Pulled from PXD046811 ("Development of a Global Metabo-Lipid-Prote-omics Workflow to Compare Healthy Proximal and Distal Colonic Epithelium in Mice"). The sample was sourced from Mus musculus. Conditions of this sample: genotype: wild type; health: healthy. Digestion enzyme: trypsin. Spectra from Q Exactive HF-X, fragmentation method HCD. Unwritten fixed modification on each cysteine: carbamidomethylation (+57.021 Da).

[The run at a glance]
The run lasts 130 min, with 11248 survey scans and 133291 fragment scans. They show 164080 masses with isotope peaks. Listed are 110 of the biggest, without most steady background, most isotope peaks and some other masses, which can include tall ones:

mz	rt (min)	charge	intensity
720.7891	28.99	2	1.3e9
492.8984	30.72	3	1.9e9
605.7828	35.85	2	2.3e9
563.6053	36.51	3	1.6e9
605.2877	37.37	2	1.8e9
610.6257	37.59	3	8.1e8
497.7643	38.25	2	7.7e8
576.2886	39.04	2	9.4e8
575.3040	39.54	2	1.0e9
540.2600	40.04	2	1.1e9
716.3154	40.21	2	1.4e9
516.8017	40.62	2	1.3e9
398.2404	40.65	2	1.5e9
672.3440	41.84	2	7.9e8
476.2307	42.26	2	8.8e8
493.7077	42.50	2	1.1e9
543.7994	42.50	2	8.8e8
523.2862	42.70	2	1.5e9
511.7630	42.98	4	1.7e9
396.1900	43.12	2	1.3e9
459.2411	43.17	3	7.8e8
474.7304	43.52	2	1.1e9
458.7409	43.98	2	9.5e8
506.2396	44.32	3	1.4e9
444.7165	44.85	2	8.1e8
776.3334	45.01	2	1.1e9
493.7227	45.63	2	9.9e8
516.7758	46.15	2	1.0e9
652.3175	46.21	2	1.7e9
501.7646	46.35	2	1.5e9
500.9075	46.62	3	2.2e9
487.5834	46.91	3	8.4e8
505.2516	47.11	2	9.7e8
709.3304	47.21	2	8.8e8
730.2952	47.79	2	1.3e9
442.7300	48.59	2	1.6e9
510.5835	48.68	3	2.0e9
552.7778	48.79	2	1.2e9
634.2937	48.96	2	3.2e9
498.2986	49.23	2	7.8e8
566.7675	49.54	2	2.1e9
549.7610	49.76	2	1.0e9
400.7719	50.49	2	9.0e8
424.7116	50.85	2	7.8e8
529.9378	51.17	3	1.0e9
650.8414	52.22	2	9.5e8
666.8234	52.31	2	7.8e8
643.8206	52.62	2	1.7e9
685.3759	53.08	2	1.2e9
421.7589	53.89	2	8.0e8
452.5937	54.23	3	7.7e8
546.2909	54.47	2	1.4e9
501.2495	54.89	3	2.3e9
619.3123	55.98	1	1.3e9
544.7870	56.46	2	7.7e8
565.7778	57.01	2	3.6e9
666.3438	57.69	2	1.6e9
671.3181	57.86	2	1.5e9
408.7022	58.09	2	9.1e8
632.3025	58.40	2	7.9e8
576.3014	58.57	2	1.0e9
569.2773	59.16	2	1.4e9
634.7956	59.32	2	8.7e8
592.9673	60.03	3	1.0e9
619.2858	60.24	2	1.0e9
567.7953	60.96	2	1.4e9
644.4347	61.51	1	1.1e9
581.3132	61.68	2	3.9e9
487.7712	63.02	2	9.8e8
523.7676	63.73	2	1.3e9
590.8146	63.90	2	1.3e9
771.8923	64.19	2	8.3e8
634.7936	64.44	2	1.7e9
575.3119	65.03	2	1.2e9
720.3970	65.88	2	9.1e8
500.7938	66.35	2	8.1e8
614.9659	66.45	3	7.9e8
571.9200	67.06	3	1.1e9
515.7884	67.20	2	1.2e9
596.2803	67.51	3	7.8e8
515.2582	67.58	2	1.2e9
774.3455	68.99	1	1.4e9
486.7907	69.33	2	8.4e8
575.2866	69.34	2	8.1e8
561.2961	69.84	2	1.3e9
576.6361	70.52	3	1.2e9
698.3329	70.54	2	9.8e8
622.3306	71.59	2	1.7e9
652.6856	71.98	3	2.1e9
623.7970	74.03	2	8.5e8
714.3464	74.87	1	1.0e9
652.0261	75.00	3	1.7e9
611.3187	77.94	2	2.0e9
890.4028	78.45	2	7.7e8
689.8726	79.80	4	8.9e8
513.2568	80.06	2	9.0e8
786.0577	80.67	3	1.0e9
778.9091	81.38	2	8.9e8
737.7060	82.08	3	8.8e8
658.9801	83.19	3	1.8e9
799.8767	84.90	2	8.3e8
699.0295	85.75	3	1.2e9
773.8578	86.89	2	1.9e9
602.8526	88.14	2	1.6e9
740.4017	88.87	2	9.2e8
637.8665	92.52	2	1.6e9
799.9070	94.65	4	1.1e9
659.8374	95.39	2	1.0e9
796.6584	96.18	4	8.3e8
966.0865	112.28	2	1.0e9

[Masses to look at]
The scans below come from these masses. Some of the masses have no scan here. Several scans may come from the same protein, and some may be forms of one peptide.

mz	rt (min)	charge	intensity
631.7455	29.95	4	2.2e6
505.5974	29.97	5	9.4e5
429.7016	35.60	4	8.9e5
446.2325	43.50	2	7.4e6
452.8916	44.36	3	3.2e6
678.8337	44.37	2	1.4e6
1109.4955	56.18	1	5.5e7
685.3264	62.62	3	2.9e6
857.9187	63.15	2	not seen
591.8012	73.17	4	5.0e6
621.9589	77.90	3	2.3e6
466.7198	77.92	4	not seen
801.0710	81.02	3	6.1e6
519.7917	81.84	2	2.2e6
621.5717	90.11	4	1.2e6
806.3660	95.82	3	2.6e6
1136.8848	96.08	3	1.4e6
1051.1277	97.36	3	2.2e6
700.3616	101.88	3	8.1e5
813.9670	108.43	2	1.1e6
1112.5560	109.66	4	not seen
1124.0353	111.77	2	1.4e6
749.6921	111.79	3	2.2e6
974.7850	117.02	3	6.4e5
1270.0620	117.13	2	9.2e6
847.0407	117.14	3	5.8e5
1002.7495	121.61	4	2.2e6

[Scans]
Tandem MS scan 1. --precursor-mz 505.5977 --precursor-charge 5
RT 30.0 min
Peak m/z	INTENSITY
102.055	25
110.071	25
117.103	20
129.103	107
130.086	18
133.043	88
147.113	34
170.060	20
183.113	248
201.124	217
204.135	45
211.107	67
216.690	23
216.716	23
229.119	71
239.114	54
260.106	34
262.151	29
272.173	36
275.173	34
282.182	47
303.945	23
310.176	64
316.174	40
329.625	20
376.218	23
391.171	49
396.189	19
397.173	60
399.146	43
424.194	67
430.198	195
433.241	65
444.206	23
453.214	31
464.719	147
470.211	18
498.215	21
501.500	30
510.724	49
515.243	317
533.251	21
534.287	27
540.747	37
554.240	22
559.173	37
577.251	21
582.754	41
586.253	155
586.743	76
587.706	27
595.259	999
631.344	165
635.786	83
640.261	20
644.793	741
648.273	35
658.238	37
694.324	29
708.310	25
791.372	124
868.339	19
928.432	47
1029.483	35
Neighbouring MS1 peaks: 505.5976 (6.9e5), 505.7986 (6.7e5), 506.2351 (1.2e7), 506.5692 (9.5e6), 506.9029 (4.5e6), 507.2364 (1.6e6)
Top hit: WKCDGDHDCADGSDEKDCTPR [0.90]
Source protein: Prolow-density lipoprotein receptor-related protein 1 (Lrp1, Q91ZX7)
Identified fragments: 102.055 (imm E) | 110.071 (imm H) | 133.043 (imm C(cam)) | 272.173 (y2) | 444.206 (y7-H2O^2+) | 453.214 (y7^2+) | 510.724 (y8^2+) | 515.243 (y4-H2O) | 533.251 (y4) | 554.240 (y9^2+) | 582.754 (y10^2+) | 587.706 (b9^2+) | 640.261 (y11^2+) | 648.273 (y5)
Probable second peptide in the scan: EVVCTHCPTGTAGK, 3+, precursor 506.24. Ions: 147.113 (y1) | 204.135 (y2) | 229.119 (b2) | 275.173 (y3) | 376.218 (y4) | 433.241 (y5) | 534.287 (y6) | 631.344 (y7) | 791.372 (y8) | 928.432 (y9) | 1029.483 (y10)

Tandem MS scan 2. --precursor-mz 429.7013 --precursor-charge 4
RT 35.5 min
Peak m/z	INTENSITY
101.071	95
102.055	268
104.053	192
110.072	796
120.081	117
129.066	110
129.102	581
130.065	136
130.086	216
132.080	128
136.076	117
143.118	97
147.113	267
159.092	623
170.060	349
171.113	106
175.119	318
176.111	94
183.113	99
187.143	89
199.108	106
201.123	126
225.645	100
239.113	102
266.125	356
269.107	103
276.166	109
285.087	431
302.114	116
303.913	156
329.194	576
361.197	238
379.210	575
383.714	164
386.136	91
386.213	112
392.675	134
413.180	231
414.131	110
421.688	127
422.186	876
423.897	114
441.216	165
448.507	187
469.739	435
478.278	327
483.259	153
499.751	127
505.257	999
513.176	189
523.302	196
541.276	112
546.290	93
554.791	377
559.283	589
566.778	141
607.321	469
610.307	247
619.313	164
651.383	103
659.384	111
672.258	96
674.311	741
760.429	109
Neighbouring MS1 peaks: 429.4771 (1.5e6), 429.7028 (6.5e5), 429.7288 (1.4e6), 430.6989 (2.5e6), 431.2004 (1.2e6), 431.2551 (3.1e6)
Top hit: HMEDTHPDHQDILK [0.90]
Source protein: Rho guanine nucleotide exchange factor 6 (Arhgef6, Q8K4I3)
Identified fragments: 101.071 (imm Q) | 102.055 (imm E) | 104.053 (imm M) | 110.072 (imm H) | 129.102 (y1-H2O) | 130.086 (y1-NH3) | 147.113 (y1) | 187.143 (y3^2+) | 269.107 (b2) | 448.507 (b11^3+) | 483.259 (y8^2+) | 513.176 (b4) | 672.258 (b11^2+)

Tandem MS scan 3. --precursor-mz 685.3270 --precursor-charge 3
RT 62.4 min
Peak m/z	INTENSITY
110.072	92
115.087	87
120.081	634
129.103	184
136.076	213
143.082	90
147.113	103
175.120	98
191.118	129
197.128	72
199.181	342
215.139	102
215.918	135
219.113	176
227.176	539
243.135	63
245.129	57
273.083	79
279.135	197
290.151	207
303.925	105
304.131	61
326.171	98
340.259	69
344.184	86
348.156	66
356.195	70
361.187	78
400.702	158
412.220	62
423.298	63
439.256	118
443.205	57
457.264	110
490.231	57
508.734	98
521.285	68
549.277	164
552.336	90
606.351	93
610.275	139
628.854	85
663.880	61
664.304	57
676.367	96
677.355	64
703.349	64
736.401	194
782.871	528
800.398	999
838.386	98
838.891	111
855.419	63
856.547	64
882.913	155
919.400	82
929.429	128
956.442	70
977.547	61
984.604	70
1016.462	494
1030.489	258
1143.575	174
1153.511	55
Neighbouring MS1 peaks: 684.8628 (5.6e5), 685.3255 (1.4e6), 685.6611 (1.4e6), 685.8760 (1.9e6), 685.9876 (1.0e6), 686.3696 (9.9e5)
Top hit: AAFAEPSVQHPPPDGCAFR [0.99]
Source protein: Homeobox protein Hox-B13 (Hoxb13, P70321)
Identified fragments: 110.072 (imm H) | 115.087 (a2) | 120.081 (imm F) | 143.082 (b2) | 175.120 (y1) | 290.151 (b3) | 348.156 (internal FAE) | 361.187 (b4) | 412.220 (internal PSVQ) | 490.231 (b5) | 508.734 (y9^2+) | 549.277 (internal PSVQH) | 610.275 (y5) | 782.871 (y14^2+) | 838.386 (y15-H2O^2+) | 838.891 (y15-NH3^2+) | 882.913 (y16^2+) | 919.400 (y8) | 956.442 (y17^2+) | 1016.462 (y9) | 1153.511 (y10)

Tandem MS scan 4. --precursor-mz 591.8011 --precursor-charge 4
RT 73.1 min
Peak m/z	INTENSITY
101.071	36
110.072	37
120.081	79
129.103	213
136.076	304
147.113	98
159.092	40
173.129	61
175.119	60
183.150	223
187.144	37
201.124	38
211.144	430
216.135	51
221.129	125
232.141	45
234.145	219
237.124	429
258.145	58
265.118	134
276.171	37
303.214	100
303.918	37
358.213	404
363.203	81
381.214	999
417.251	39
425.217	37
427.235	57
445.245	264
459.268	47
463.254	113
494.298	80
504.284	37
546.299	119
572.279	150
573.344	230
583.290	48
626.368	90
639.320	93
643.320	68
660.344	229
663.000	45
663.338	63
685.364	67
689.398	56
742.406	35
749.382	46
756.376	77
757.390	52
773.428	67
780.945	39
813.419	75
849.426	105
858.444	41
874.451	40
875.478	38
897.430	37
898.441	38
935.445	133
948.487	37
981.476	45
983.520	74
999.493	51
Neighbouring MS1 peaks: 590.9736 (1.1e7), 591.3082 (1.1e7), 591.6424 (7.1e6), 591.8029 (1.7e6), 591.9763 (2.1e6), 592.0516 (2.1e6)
Top hit: TYLAPAHVGSGAYGAVCSAIDKR [0.99]
Source protein: Mitogen-activated protein kinase 13 (Mapk13, Q9Z1B7)
Identified fragments: 110.072 (imm H) | 136.076 (imm Y) | 175.119 (y1) | 237.124 (a2) | 265.118 (b2) | 303.214 (y2) | 425.217 (y7^2+) | 427.235 (b8^2+) | 445.245 (internal YLAP) | 546.299 (b5) | 583.290 (y17^3+) | 639.320 (y19^3+) | 663.000 (y20^3+) | 663.338 (y20^3+ M+1) | 689.398 (y6) | 749.382 (b16-H2O^2+) | 849.426 (y7) | 948.487 (y8)
Probable second peptide in the scan: SLGLQLPDGQR, 2+, precursor 592.33. Ions: 201.124 (b2) | 258.145 (b3) | 572.279 (y5) | 685.364 (y6) | 813.419 (y7)

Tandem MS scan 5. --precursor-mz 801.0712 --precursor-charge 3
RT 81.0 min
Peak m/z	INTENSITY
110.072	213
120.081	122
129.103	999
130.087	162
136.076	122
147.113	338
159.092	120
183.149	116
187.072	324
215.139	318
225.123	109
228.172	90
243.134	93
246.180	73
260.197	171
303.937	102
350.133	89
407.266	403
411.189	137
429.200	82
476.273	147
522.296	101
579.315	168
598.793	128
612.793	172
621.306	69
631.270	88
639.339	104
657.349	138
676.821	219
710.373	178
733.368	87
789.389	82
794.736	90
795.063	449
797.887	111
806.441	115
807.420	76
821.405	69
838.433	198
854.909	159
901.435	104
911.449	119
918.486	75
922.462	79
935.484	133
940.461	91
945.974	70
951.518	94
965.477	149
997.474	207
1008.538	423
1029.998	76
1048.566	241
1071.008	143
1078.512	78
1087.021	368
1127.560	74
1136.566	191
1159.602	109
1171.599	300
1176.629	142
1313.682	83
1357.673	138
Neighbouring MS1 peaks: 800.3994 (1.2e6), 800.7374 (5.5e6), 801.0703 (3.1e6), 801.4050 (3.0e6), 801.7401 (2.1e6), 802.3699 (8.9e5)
Top hit: TLTTPYFRDEELSCTVVELK [0.90]
Source protein: Serine protease inhibitor A3C (Serpina3c, P29621)
Identified fragments: 120.081 (imm F) | 129.103 (y1-H2O) | 130.087 (y1-NH3) | 136.076 (imm Y) | 147.113 (y1) | 215.139 (b2) | 260.197 (y2) | 612.793 (b10^2+) | 789.389 (y13^2+) | 795.063 (prec-H2O^3+) | 935.484 (y8) | 1048.566 (y9) | 1078.512 (b9-NH3) | 1159.602 (y10-H2O)
Probable second peptide in the scan: ELGEYGLQAYTEVK, 2+, precursor 800.40. Ions: 243.134 (b2) | 246.180 (y2) | 429.200 (b4) | 476.273 (y4) | 710.373 (y6) | 838.433 (y7) | 951.518 (y8) | 1008.538 (y9) | 1171.599 (y10)

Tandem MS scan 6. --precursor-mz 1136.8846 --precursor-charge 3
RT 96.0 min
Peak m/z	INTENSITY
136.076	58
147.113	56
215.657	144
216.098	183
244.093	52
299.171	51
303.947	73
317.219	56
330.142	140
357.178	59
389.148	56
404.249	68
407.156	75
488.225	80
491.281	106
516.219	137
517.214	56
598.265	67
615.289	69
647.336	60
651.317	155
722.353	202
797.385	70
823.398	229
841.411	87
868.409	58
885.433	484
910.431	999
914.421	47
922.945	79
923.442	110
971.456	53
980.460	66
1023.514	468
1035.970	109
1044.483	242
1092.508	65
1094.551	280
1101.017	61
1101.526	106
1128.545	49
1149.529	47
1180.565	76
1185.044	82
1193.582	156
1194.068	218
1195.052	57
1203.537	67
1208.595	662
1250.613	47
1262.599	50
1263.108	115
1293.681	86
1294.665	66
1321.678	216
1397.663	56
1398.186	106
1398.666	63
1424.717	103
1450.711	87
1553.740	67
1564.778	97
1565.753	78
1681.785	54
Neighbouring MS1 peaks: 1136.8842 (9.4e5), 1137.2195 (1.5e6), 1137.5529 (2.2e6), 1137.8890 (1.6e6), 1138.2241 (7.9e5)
Top hit: TNNWVNRPPTLMEQYNEINAISTACSSGLK [0.99]
Source protein: Aminopeptidase N (Anpep, P97449)
Identified fragments: 136.076 (imm Y) | 147.113 (y1) | 216.098 (b2) | 244.093 (internal NE) | 299.171 (internal INA) | 317.219 (y3) | 330.142 (b3) | 357.178 (internal NEI) | 389.148 (internal MEQ) | 404.249 (y4) | 407.156 (internal YNE) | 488.225 (a4) | 491.281 (y5) | 516.219 (b4) | 598.265 (b5-NH3) | 615.289 (b5) | 647.336 (b11^2+) | 651.317 (y6) | 722.353 (y7) | 823.398 (y8) | 841.411 (b14^2+) | 868.409 (b7-NH3) | 885.433 (b7) | 910.431 (y9) | 914.421 (b15-NH3^2+) | 922.945 (b15^2+) | 923.442 (b15^2+ M+1) | 971.456 (b16-NH3^2+) | 1023.514 (y10) | 1035.970 (b17-NH3^2+) | 1044.483 (b17^2+) | 1092.508 (b18-NH3^2+) | 1094.551 (y11) | 1101.017 (b18^2+) | 1101.526 (b18^2+ M+1) | 1149.529 (b19-NH3^2+) | 1180.565 (b10) | 1185.044 (b20-NH3^2+) | 1193.582 (b20^2+) | 1208.595 (y12) | 1262.599 (y23^2+) | 1263.108 (y23^2+ M+1) | 1293.681 (b11) | 1321.678 (y13) | 1397.663 (y25^2+) | 1424.717 (b12) | 1450.711 (y14) | 1553.740 (b13) | 1564.778 (y15) | 1681.785 (b14)

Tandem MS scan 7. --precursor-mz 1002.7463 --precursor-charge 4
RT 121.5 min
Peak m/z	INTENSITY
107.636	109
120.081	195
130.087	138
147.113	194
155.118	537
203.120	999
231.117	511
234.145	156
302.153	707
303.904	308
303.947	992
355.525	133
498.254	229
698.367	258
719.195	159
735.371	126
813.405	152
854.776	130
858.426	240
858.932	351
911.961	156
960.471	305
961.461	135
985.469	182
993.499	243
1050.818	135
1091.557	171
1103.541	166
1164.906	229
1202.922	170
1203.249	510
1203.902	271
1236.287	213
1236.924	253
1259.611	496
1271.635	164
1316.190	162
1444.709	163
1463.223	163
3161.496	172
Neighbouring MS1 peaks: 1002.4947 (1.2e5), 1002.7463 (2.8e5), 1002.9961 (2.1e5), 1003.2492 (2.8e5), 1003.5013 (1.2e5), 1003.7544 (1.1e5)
Top hit: VMAVDALASSHPLSSPADEIKTPDQIMELFDSITYSK isolated at M+1 [0.70]; alternatively VMAVDALASSHPLSSPADEIKTPDQ[Deamidated]IMELFDSITYSK [0.15]
Either deamidation, or the instrument picked a heavier isotope.
Source protein: Aminopeptidase N (Anpep, P97449)
Identified fragments for the first candidate: 120.081 (imm F) | 130.087 (y1-NH3) | 147.113 (y1) | 203.120 (a2) | 231.117 (b2) | 234.145 (y2) | 302.153 (b3) | 498.254 (y4) | 698.367 (y6) | 813.405 (y7) | 858.426 (b9) | 960.471 (y8) | 1202.922 (y33^3+) | 1203.249 (y33^3+ M+1) | 1259.611 (y35^3+) | 1463.223 (y26^2+)

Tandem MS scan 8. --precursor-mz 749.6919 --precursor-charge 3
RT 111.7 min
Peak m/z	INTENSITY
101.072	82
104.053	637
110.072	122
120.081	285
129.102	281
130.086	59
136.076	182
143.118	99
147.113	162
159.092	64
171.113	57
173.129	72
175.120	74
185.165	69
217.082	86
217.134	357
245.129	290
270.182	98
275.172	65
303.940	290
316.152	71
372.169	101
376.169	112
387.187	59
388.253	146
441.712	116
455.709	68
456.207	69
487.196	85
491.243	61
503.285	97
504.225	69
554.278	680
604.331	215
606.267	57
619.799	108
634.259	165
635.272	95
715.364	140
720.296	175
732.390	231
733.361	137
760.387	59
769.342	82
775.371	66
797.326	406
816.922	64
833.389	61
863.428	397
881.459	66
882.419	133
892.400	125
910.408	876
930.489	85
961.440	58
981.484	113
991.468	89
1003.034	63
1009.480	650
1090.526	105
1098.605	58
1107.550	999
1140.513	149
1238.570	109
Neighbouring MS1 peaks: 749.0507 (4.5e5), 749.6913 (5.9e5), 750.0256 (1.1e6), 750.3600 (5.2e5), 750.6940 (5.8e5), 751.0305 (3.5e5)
Top hit: SFHDFYLVMPFMQTDLQK [0.99]
Source protein: Mitogen-activated protein kinase 13 (Mapk13, Q9Z1B7)
Identified fragments: 101.072 (imm Q) | 104.053 (imm M) | 110.072 (imm H) | 120.081 (imm F) | 129.102 (y1-H2O) | 130.086 (y1-NH3) | 136.076 (imm Y) | 147.113 (y1) | 217.082 (internal TD) | 217.134 (internal PF-CO) | 245.129 (internal PF) | 275.172 (y2) | 372.169 (b3) | 376.169 (internal MPF) | 388.253 (y3) | 455.709 (b7^2+) | 456.207 (b7^2+ M+1) | 487.196 (b4) | 503.285 (y4) | 504.225 (internal PFMQ) | 554.278 (y9^2+) | 604.331 (y5) | 606.267 (a5) | 619.799 (y10^2+) | 634.259 (b5) | 715.364 (y6-NH3) | 732.390 (y6) | 797.326 (b6) | 863.428 (y7) | 882.419 (a7) | 892.400 (b7-H2O) | 910.408 (b7) | 981.484 (a8) | 991.468 (b8-H2O) | 1009.480 (b8) | 1090.526 (y9-NH3) | 1107.550 (y9) | 1140.513 (b9)

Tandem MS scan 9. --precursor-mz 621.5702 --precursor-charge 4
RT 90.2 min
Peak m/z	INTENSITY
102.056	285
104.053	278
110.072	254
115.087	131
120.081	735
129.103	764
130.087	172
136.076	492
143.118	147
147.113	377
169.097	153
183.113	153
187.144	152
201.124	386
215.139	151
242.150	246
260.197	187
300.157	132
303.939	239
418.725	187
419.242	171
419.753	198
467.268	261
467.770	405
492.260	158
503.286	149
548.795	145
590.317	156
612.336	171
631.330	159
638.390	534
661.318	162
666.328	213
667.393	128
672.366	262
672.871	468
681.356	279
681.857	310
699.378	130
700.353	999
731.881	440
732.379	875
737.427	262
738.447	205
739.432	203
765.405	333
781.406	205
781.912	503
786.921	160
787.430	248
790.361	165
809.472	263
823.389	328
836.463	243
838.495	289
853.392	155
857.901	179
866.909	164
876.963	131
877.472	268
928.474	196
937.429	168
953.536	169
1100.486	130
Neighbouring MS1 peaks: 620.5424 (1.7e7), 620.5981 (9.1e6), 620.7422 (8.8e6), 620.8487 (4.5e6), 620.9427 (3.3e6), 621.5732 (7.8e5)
Top hit: GRGELVSHFLTSDMDSLSYLKK [0.99]
Source protein: Transport and Golgi organization 2 homolog (Tango2, P54797)
Identified fragments: 102.056 (imm E) | 104.053 (imm M) | 110.072 (imm H) | 120.081 (imm F) | 129.103 (y1-H2O) | 130.087 (y1-NH3) | 136.076 (imm Y) | 147.113 (y1) | 300.157 (internal GEL) | 418.725 (b8^2+) | 419.753 (y7^2+) | 492.260 (b9^2+) | 548.795 (b10^2+) | 590.317 (b11-H2O^2+) | 612.336 (b6) | 638.390 (y5) | 681.356 (b7-H2O) | 699.378 (b7) | 700.353 (b13^2+) | 823.389 (b15^2+) | 838.495 (y7) | 857.901 (b16-H2O^2+) | 866.909 (b16^2+) | 953.536 (y8)

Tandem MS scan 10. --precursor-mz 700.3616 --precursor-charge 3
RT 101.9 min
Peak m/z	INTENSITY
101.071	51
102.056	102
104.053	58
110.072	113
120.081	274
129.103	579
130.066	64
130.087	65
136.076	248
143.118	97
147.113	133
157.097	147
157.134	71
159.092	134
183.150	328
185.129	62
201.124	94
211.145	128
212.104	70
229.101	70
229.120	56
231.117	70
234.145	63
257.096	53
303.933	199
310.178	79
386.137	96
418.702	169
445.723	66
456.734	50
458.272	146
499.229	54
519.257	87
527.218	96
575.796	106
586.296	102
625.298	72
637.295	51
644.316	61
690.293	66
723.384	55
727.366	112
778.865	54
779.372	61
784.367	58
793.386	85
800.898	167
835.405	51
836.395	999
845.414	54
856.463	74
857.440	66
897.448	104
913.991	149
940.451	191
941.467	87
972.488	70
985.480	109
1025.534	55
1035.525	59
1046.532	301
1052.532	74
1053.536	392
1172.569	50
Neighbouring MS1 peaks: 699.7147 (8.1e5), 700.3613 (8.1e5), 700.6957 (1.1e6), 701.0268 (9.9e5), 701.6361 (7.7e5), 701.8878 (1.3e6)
Top hit: GVSSPDHIFLPIPNWEYK [0.99]
Source protein: Integrin alpha-V (Itgav, P43406)
Identified fragments: 102.056 (imm E) | 110.072 (imm H) | 120.081 (imm F) | 129.103 (a2) | 130.087 (y1-NH3) | 136.076 (imm Y) | 147.113 (y1) | 157.097 (b2) | 159.092 (imm W) | 183.150 (internal LP-CO) | 211.145 (internal LP) | 212.104 (internal PN) | 310.178 (y2) | 418.702 (y6^2+) | 575.796 (b11^2+) | 625.298 (y4) | 690.293 (internal PNWEY) | 723.384 (internal PDHIFL) | 793.386 (b8) | 836.395 (y6) | 940.451 (b9) | 1035.525 (b10-H2O) | 1046.532 (y8) | 1053.536 (b10)

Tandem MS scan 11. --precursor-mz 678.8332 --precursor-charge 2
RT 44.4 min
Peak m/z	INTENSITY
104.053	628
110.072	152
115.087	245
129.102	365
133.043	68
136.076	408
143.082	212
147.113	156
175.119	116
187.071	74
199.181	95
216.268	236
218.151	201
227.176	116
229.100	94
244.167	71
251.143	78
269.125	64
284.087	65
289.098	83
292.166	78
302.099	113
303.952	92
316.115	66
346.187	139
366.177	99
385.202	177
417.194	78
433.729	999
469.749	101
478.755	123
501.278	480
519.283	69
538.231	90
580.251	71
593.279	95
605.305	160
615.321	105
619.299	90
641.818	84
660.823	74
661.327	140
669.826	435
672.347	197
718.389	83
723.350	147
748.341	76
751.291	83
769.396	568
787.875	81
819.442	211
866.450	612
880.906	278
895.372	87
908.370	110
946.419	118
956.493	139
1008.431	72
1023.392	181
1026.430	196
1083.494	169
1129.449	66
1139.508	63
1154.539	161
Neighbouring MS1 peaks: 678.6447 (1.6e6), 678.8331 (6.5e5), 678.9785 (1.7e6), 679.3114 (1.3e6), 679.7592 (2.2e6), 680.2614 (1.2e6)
Top hit: EGDVHTLGCGIAK [0.99]
Source protein: Integrin alpha-V (Itgav, P43406)
Identified fragments: 110.072 (imm H) | 129.102 (y1-H2O) | 133.043 (imm C(cam)) | 147.113 (y1) | 187.071 (b2) | 218.151 (y2) | 284.087 (b3-H2O) | 302.099 (b3) | 469.749 (y9-H2O^2+) | 478.755 (y9^2+) | 519.283 (y10-H2O^2+) | 538.231 (b5) | 605.305 (y6) | 669.826 (prec-H2O^2+) | 718.389 (y7) | 819.442 (y8) | 956.493 (y9) | 1008.431 (b10-H2O) | 1026.430 (b10) | 1139.508 (b11)
Probable second peptide in the scan: AAMGEEYKAGCPPGNPTAGR, 3+, precursor 678.64. Ions: 143.082 (b2) | 175.119 (y1) | 501.278 (y5) | 615.321 (y6) | 672.347 (y7) | 769.396 (y8) | 866.450 (y9) | 1083.494 (y11) | 1154.539 (y12)

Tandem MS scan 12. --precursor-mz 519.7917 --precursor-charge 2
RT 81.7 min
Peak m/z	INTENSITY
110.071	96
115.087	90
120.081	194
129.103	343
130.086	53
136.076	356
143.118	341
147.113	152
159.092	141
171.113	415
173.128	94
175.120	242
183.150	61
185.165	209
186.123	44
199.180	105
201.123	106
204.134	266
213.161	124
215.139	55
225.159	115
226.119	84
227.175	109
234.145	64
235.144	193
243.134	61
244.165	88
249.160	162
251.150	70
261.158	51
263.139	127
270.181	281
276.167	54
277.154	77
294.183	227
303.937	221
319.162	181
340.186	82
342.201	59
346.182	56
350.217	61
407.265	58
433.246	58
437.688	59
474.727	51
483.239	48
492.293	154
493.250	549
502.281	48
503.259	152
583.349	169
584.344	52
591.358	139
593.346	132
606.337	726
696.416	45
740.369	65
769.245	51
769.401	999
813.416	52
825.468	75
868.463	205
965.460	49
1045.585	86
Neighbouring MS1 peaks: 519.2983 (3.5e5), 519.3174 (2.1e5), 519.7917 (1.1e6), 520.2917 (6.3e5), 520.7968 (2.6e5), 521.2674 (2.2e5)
Top hit: GLVYIFNGR [0.99]
Source protein: Integrin alpha-V (Itgav, P43406)
Identified fragments: 120.081 (imm F) | 136.076 (imm Y) | 143.118 (a2) | 171.113 (b2) | 175.120 (y1) | 185.165 (internal LV-CO) | 213.161 (internal LV) | 235.144 (internal VY-CO) | 249.160 (internal YI-CO) | 261.158 (internal IF) | 263.139 (internal VY) | 270.181 (b3) | 277.154 (internal YI) | 346.182 (y3) | 433.246 (b4) | 493.250 (y4) | 606.337 (y5) | 769.401 (y6) | 868.463 (y7)

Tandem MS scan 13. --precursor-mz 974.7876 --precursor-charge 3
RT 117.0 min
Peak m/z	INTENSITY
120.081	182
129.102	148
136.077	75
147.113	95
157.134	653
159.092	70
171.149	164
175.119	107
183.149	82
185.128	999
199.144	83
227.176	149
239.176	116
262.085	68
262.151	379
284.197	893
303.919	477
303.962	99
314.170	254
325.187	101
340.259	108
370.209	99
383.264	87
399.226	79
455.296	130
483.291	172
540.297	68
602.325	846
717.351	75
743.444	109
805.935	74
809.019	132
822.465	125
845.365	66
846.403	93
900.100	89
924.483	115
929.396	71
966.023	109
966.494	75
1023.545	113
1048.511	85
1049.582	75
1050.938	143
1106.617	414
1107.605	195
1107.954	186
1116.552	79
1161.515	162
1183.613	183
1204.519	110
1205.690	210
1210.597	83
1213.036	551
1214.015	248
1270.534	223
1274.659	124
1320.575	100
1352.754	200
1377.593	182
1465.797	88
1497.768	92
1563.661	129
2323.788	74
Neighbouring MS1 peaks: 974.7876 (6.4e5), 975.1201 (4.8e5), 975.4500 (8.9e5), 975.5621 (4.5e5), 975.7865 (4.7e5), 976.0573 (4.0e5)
Top hit: AIVVDPLNGWMYWTDWEEDPKDSR [0.99]
Source protein: Prolow-density lipoprotein receptor-related protein 1 (Lrp1, Q91ZX7)
Identified fragments: 136.077 (imm Y) | 157.134 (a2) | 159.092 (imm W) | 171.149 (internal VV-CO) | 175.119 (y1) | 185.128 (b2) | 199.144 (internal VV) | 262.151 (y2) | 284.197 (b3) | 314.170 (internal VVD) | 325.187 (internal PLN) | 383.264 (b4) | 602.325 (y5) | 717.351 (y6) | 822.465 (b8) | 846.403 (y7) | 929.396 (y14^2+) | 1050.938 (y16^2+) | 1107.954 (y17^2+) | 1161.515 (y9) | 1204.519 (y19-NH3^2+) | 1213.036 (y19^2+) | 1270.534 (y20^2+) | 1377.593 (y11) | 1563.661 (y12)

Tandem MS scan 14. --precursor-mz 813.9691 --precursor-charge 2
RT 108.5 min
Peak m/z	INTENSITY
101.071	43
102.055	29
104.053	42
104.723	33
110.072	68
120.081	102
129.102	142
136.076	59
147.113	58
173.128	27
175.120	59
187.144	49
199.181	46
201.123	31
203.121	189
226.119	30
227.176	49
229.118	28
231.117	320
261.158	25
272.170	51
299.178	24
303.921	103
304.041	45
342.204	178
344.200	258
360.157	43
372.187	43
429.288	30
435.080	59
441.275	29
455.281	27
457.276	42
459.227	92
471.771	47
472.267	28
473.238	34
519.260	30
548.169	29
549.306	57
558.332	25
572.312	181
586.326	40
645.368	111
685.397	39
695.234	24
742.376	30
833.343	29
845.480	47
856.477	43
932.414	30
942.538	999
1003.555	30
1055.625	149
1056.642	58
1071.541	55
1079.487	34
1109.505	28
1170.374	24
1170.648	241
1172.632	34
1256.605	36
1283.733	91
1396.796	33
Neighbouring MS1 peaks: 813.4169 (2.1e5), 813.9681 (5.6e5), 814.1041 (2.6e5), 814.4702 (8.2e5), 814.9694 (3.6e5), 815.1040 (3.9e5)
Top hit: MVLLDLPSIGSQVVR [0.99]
Source protein: Vacuolar protein sorting-associated protein 53 homolog (Vps53, Q8CCB4)
Identified fragments: 101.071 (imm Q) | 104.053 (imm M) | 173.128 (internal SI-CO) | 175.120 (y1) | 199.181 (internal LL-CO) | 201.123 (internal SI) | 203.121 (a2) | 227.176 (internal LL) | 229.118 (internal LD) | 231.117 (b2) | 342.204 (internal LLD) | 344.200 (b3) | 372.187 (internal GSQV) | 471.771 (y9^2+) | 572.312 (b5) | 645.368 (y6) | 685.397 (b6) | 845.480 (y8) | 942.538 (y9) | 1055.625 (y10) | 1170.648 (y11) | 1283.733 (y12)

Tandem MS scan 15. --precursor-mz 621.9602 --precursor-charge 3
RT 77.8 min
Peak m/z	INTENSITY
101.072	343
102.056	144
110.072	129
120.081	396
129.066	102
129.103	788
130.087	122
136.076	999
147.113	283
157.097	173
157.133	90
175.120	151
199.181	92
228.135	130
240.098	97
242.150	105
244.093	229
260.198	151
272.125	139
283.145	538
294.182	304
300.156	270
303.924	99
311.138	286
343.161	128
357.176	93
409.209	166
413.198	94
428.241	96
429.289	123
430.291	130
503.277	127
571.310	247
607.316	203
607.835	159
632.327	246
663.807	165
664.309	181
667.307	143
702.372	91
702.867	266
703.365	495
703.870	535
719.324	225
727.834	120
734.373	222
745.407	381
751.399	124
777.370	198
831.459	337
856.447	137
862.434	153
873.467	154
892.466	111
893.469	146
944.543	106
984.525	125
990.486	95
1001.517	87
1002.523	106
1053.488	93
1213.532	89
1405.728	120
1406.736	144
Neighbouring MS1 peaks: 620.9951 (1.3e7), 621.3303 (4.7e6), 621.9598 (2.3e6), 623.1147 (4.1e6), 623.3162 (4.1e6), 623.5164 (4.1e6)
Top hit: YFVQLCSALDHMHSR [0.75]; alternatively YFVQLCSAVEHMHSR [0.25]
The fragments do not clearly separate these candidates.
Source protein: Serine/threonine-protein kinase Nek7 (Nek7, Q9ES74), if the peptide is right
Identified fragments for the first candidate: 101.072 (imm Q) | 110.072 (imm H) | 120.081 (imm F) | 136.076 (imm Y) | 175.120 (y1) | 283.145 (a2) | 300.156 (internal ALD) | 311.138 (b2) | 663.807 (y11^2+) | 664.309 (y11^2+ M+1) | 667.307 (y5) | 719.324 (y12-NH3^2+) | 727.834 (y12^2+) | 777.370 (y13^2+) | 1053.488 (y9) | 1213.532 (y10)

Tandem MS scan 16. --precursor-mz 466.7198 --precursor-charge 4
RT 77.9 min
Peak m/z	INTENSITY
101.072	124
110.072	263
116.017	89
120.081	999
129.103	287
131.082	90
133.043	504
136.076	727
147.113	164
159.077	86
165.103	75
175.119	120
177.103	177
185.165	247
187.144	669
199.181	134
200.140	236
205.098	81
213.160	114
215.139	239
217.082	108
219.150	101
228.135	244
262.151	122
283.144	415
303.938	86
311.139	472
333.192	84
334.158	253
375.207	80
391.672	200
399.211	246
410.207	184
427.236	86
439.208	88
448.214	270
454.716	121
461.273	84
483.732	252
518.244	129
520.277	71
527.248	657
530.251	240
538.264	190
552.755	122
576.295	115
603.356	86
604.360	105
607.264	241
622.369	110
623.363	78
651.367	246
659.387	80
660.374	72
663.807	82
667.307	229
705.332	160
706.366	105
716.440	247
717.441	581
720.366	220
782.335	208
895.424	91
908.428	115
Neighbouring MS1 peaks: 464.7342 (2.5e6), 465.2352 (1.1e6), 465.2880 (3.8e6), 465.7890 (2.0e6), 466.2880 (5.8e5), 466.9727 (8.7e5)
Top hit: YFVQLCSALDHMHSR [0.99]
Source protein: Serine/threonine-protein kinase Nek7 (Nek7, Q9ES74)
Identified fragments: 101.072 (imm Q) | 110.072 (imm H) | 120.081 (imm F) | 131.082 (internal SA-CO) | 133.043 (imm C(cam)) | 136.076 (imm Y) | 159.077 (internal SA) | 175.119 (y1) | 200.140 (internal VQ-CO) | 228.135 (internal VQ) | 262.151 (y2) | 283.144 (a2) | 311.139 (b2) | 334.158 (y5^2+) | 391.672 (y6^2+) | 399.211 (y3) | 410.207 (b3) | 439.208 (y7-H2O^2+) | 448.214 (y7^2+) | 483.732 (y8^2+) | 518.244 (y9-H2O^2+) | 527.248 (y9^2+) | 530.251 (y4) | 538.264 (b4) | 607.264 (y10^2+) | 663.807 (y11^2+) | 667.307 (y5) | 782.335 (y6) | 895.424 (y7)

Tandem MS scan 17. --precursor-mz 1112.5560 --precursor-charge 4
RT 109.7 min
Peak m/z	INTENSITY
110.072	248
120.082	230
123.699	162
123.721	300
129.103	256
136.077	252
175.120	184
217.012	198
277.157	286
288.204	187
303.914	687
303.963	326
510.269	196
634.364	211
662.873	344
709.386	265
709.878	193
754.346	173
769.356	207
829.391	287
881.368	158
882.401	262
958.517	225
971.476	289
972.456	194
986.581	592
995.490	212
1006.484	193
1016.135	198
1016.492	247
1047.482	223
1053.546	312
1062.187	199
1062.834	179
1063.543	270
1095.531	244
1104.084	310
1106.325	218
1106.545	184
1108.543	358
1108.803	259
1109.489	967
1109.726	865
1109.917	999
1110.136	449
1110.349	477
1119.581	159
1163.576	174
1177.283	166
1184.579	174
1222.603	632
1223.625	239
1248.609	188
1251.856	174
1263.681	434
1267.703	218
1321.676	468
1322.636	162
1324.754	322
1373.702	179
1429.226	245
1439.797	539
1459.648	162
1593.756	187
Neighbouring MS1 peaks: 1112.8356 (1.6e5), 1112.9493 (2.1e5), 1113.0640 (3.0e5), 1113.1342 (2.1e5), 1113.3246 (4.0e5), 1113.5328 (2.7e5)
Top hit: GVSSPDHIFLPIPNWEYKENPETEEDVGPIVQHIYELR [0.60]
Source protein: Integrin alpha-V (Itgav, P43406), if the peptide is right
Identified fragments: 110.072 (imm H) | 120.082 (imm F) | 129.103 (a2) | 136.077 (imm Y) | 175.120 (y1) | 288.204 (y2) | 634.364 (y10^2+) | 662.873 (y11^2+) | 958.517 (y7) | 1053.546 (b10) | 1062.187 (y26^3+) | 1263.681 (b12) | 1267.703 (y10) | 1324.754 (y11)

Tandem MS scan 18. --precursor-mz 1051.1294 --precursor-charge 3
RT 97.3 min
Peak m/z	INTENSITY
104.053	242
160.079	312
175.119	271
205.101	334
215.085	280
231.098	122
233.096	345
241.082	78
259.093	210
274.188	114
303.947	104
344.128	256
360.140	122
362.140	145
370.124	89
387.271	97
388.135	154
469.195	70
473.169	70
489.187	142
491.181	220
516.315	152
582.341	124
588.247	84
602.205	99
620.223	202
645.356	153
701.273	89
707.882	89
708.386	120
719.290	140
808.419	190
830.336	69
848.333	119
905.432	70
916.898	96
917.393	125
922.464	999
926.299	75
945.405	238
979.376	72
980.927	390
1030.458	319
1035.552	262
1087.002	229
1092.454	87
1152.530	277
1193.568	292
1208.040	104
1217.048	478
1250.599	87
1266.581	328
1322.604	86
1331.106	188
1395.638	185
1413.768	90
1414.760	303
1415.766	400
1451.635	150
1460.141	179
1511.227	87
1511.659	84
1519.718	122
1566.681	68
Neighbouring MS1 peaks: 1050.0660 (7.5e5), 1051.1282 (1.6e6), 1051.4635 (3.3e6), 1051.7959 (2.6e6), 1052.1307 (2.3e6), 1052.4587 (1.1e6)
Top hit: MTEEEVEMLVAGH[Oxidation]E[Dehydrated]DSNGCINYEELVR [0.90]
Source protein: a variant or close relative of Myosin light polypeptide 6 (Myl6, Q60605)
Identified fragments: 104.053 (imm M) | 175.119 (y1) | 205.101 (a2) | 215.085 (b2-H2O) | 231.098 (internal TE) | 233.096 (b2) | 241.082 (internal EE-H2O) | 259.093 (internal EE) | 274.188 (y2) | 344.128 (b3-H2O) | 360.140 (internal TEE) | 362.140 (b3) | 370.124 (internal EEE-H2O) | 387.271 (y3) | 388.135 (internal EEE) | 473.169 (b4-H2O) | 489.187 (internal TEEE) | 491.181 (b4) | 516.315 (y4) | 620.223 (b5) | 645.356 (y5) | 701.273 (b6-H2O) | 719.290 (b6) | 808.419 (y6) | 848.333 (b7) | 905.432 (y7-NH3) | 916.898 (y15^2+) | 917.393 (y15^2+ M+1) | 922.464 (y7) | 945.405 (y16^2+) | 979.376 (b8) | 980.927 (y17^2+) | 1030.458 (y18^2+) | 1035.552 (y8) | 1087.002 (y19^2+) | 1092.454 (b9) | 1152.530 (y20^2+) | 1208.040 (y21-H2O^2+) | 1217.048 (y21^2+) | 1266.581 (y22^2+) | 1322.604 (y23-NH3^2+) | 1331.106 (y23^2+) | 1395.638 (y24^2+) | 1451.635 (y25-NH3^2+) | 1460.141 (y25^2+)

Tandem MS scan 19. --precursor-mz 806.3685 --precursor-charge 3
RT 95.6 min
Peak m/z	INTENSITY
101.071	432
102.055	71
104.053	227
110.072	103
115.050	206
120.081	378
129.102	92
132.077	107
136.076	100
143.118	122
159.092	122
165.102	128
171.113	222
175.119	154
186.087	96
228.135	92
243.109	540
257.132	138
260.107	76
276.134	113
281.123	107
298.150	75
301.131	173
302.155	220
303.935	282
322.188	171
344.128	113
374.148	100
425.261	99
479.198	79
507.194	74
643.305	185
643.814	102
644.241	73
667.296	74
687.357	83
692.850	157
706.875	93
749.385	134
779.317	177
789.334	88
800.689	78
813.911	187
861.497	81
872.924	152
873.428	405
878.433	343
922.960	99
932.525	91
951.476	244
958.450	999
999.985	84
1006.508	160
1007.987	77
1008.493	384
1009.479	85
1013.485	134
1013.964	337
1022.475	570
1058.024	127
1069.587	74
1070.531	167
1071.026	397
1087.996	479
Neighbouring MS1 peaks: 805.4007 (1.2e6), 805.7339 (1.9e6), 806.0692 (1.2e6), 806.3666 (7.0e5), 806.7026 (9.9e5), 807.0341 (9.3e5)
Top hit: GGQMQCEELVAYLRDESEFR [0.99]
Source protein: Integrin alpha-V (Itgav, P43406)
Identified fragments: 101.071 (imm Q) | 102.055 (imm E) | 104.053 (imm M) | 115.050 (b2) | 120.081 (imm F) | 136.076 (imm Y) | 143.118 (internal VA-CO) | 171.113 (internal VA) | 175.119 (y1) | 186.087 (internal GQ) | 243.109 (b3) | 260.107 (internal QM) | 322.188 (y2) | 374.148 (b4) | 643.305 (y10^2+) | 667.296 (y5) | 692.850 (y11^2+) | 749.385 (y12^2+) | 800.689 (prec-NH3^3+) | 813.911 (y13^2+) | 878.433 (y14^2+) | 958.450 (y15^2+) | 1013.964 (y16-NH3^2+) | 1022.475 (y16^2+) | 1087.996 (y17^2+)

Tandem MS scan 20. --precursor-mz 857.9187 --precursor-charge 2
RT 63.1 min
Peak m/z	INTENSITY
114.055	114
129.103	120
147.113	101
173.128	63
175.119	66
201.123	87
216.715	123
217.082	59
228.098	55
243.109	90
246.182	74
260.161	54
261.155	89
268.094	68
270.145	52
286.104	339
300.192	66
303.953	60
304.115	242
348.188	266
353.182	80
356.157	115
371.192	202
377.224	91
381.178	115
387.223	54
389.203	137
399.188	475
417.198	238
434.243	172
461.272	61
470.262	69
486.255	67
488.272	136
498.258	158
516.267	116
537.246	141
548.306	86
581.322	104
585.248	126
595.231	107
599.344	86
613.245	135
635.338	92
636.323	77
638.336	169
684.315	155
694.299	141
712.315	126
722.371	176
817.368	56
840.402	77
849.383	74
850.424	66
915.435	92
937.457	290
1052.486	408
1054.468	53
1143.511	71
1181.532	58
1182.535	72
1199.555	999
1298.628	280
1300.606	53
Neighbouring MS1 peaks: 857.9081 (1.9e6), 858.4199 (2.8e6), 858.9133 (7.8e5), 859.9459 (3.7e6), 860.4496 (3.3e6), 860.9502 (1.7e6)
Top hit: ESSLVFDSQSSSISNK [0.90]
Source protein: Aminopeptidase N (Anpep, P97449)
Identified fragments: 129.103 (y1-H2O) | 147.113 (y1) | 173.128 (internal SL-CO) | 201.123 (internal SL) | 217.082 (b2) | 261.155 (y2) | 286.104 (b3-H2O) | 300.192 (internal SLV) | 304.115 (b3) | 348.188 (y3) | 387.223 (internal SSLV) | 389.203 (a4) | 399.188 (b4-H2O) | 417.198 (b4) | 461.272 (y4) | 488.272 (a5) | 498.258 (b5-H2O) | 516.267 (b5) | 548.306 (y5) | 635.338 (y6) | 722.371 (y7) | 850.424 (y8) | 937.457 (y9) | 1052.486 (y10) | 1181.532 (y11-H2O) | 1182.535 (y11-NH3) | 1199.555 (y11) | 1298.628 (y12)

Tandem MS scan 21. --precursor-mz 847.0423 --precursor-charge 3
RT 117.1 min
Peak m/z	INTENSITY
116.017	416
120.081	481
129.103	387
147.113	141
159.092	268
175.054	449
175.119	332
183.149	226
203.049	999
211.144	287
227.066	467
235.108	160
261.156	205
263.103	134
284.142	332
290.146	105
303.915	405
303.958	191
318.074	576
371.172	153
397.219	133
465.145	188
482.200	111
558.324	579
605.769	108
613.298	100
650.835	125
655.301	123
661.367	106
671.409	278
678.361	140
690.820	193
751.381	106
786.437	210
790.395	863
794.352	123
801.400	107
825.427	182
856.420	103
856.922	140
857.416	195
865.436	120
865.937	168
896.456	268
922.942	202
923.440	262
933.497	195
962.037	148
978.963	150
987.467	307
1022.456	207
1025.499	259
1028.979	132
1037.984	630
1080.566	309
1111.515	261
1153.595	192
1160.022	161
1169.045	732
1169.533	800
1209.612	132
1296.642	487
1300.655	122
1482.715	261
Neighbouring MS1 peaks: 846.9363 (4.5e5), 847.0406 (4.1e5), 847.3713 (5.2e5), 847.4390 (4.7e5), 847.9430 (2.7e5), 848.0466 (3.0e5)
Top hit: [Acetyl]-CDFTEDQTAEFKEAFQLFDR [0.99]
Source protein: Myosin light polypeptide 6 (Myl6, Q60605)
Identified fragments: 120.081 (imm F) | 175.054 (a1) | 175.119 (y1) | 203.049 (b1) | 235.108 (internal DF-CO) | 263.103 (internal DF) | 290.146 (y2) | 318.074 (b2) | 465.145 (b3) | 650.835 (y10^2+) | 678.361 (y5) | 801.400 (y13^2+) | 825.427 (y6) | 856.420 (y14-H2O^2+) | 856.922 (y14-NH3^2+) | 865.436 (y14^2+) | 865.937 (y14^2+ M+1) | 896.456 (y7) | 922.942 (y15^2+) | 923.440 (y15^2+ M+1) | 978.963 (y16-NH3^2+) | 987.467 (y16^2+) | 1025.499 (y8) | 1028.979 (y17-H2O^2+) | 1037.984 (y17^2+) | 1111.515 (y18^2+) | 1153.595 (y9) | 1160.022 (y19-H2O^2+) | 1169.045 (y19^2+) | 1300.655 (y10) | 1482.715 (y12-H2O)

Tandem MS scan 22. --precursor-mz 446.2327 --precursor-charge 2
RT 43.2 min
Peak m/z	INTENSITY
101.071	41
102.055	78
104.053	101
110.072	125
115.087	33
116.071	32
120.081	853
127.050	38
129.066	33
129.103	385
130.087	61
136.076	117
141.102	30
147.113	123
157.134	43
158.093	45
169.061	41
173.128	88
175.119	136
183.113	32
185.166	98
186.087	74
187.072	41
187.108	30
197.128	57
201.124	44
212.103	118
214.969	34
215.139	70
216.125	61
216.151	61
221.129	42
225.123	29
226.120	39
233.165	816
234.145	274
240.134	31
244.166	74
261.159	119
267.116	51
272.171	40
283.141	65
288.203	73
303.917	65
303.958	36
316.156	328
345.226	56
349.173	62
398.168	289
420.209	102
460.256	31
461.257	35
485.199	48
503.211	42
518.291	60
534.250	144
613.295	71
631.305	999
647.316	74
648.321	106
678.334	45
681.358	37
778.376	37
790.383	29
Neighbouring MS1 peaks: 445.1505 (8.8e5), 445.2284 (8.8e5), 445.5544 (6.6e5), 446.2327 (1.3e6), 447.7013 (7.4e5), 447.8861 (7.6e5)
Top hit: LFPNADSK [0.99]
Source protein: Mitogen-activated protein kinase 1 (Mapk1, P63085)
Identified fragments: 120.081 (imm F) | 129.103 (y1-H2O) | 130.087 (y1-NH3) | 147.113 (y1) | 158.093 (internal NA-CO) | 186.087 (internal NA) | 187.072 (internal AD) | 212.103 (internal PN) | 233.165 (a2) | 234.145 (y2) | 261.159 (b2) | 283.141 (internal PNA) | 316.156 (y6^2+) | 349.173 (y3) | 398.168 (internal PNAD) | 420.209 (y4) | 485.199 (internal PNADS) | 534.250 (y5) | 613.295 (y6-H2O) | 631.305 (y6) | 778.376 (y7)

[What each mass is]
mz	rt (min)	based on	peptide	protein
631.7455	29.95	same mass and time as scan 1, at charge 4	WKCDGDHDCADGSDEKDCTPR	Lrp1
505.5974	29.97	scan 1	WKCDGDHDCADGSDEKDCTPR	Lrp1
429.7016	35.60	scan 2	HMEDTHPDHQDILK	Arhgef6
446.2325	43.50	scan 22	LFPNADSK	Mapk1
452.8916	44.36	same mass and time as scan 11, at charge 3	EGDVHTLGCGIAK	Itgav
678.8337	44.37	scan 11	EGDVHTLGCGIAK	Itgav
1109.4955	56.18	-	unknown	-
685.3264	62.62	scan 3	AAFAEPSVQHPPPDGCAFR	Hoxb13
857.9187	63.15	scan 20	ESSLVFDSQSSSISNK	Anpep
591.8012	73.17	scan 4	TYLAPAHVGSGAYGAVCSAIDKR	Mapk13
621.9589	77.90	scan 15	YFVQLCSALDHMHSR (uncertain)	Nek7, if the peptide is right
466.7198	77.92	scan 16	YFVQLCSALDHMHSR	Nek7
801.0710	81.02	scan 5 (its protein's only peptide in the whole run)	TLTTPYFRDEELSCTVVELK	Serpina3c (rests on one peptide)
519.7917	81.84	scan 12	GLVYIFNGR	Itgav
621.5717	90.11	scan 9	GRGELVSHFLTSDMDSLSYLKK	Tango2
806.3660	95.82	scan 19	GGQMQCEELVAYLRDESEFR	Itgav
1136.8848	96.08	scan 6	TNNWVNRPPTLMEQYNEINAISTACSSGLK	Anpep
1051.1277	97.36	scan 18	MTEEEVEMLVAGH[Oxidation]E[Dehydrated]DSNGCINYEELVR	a variant or close relative of Myl6
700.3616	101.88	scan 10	GVSSPDHIFLPIPNWEYK	Itgav
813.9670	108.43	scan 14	MVLLDLPSIGSQVVR	Vps53
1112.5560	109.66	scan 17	GVSSPDHIFLPIPNWEYKENPETEEDVGPIVQHIYELR (uncertain)	Itgav, if the peptide is right
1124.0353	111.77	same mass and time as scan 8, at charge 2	SFHDFYLVMPFMQTDLQK	Mapk13
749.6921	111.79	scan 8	SFHDFYLVMPFMQTDLQK	Mapk13
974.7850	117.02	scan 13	AIVVDPLNGWMYWTDWEEDPKDSR	Lrp1
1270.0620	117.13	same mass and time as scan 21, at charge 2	[Acetyl]-CDFTEDQTAEFKEAFQLFDR	Myl6
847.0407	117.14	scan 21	[Acetyl]-CDFTEDQTAEFKEAFQLFDR	Myl6
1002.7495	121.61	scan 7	VMAVDALASSHPLSSPADEIKTPDQIMELFDSITYSK isolated at M+1 (uncertain)	Anpep

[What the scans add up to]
- Scans 1 and 13: 2 peptides of Prolow-density lipoprotein receptor-related protein 1 (Lrp1, Q91ZX7). These scans cover residues 653-676 and 3593-3613 of its 4545 residues.
- Scans 4 and 8: 2 peptides of Mitogen-activated protein kinase 13 (Mapk13, Q9Z1B7). These scans cover residues 24-46 and 99-116 of its 366 residues.
- Scans 6, 7 and 20: 3 peptides of Aminopeptidase N (Anpep, P97449). These scans cover residues 363-378, 442-478 and 736-765 of its 966 residues.
- Scans 10, 11, 12 and 19: 4 peptides of Integrin alpha-V (Itgav, P43406). These scans cover residues 401-409, 560-579, 776-793 and 892-904 of its 1044 residues. Scan 17 may belong here too.
- Scans 18 and 21: 2 peptides of Myosin light polypeptide 6 (Myl6, Q60605) or of its close relatives.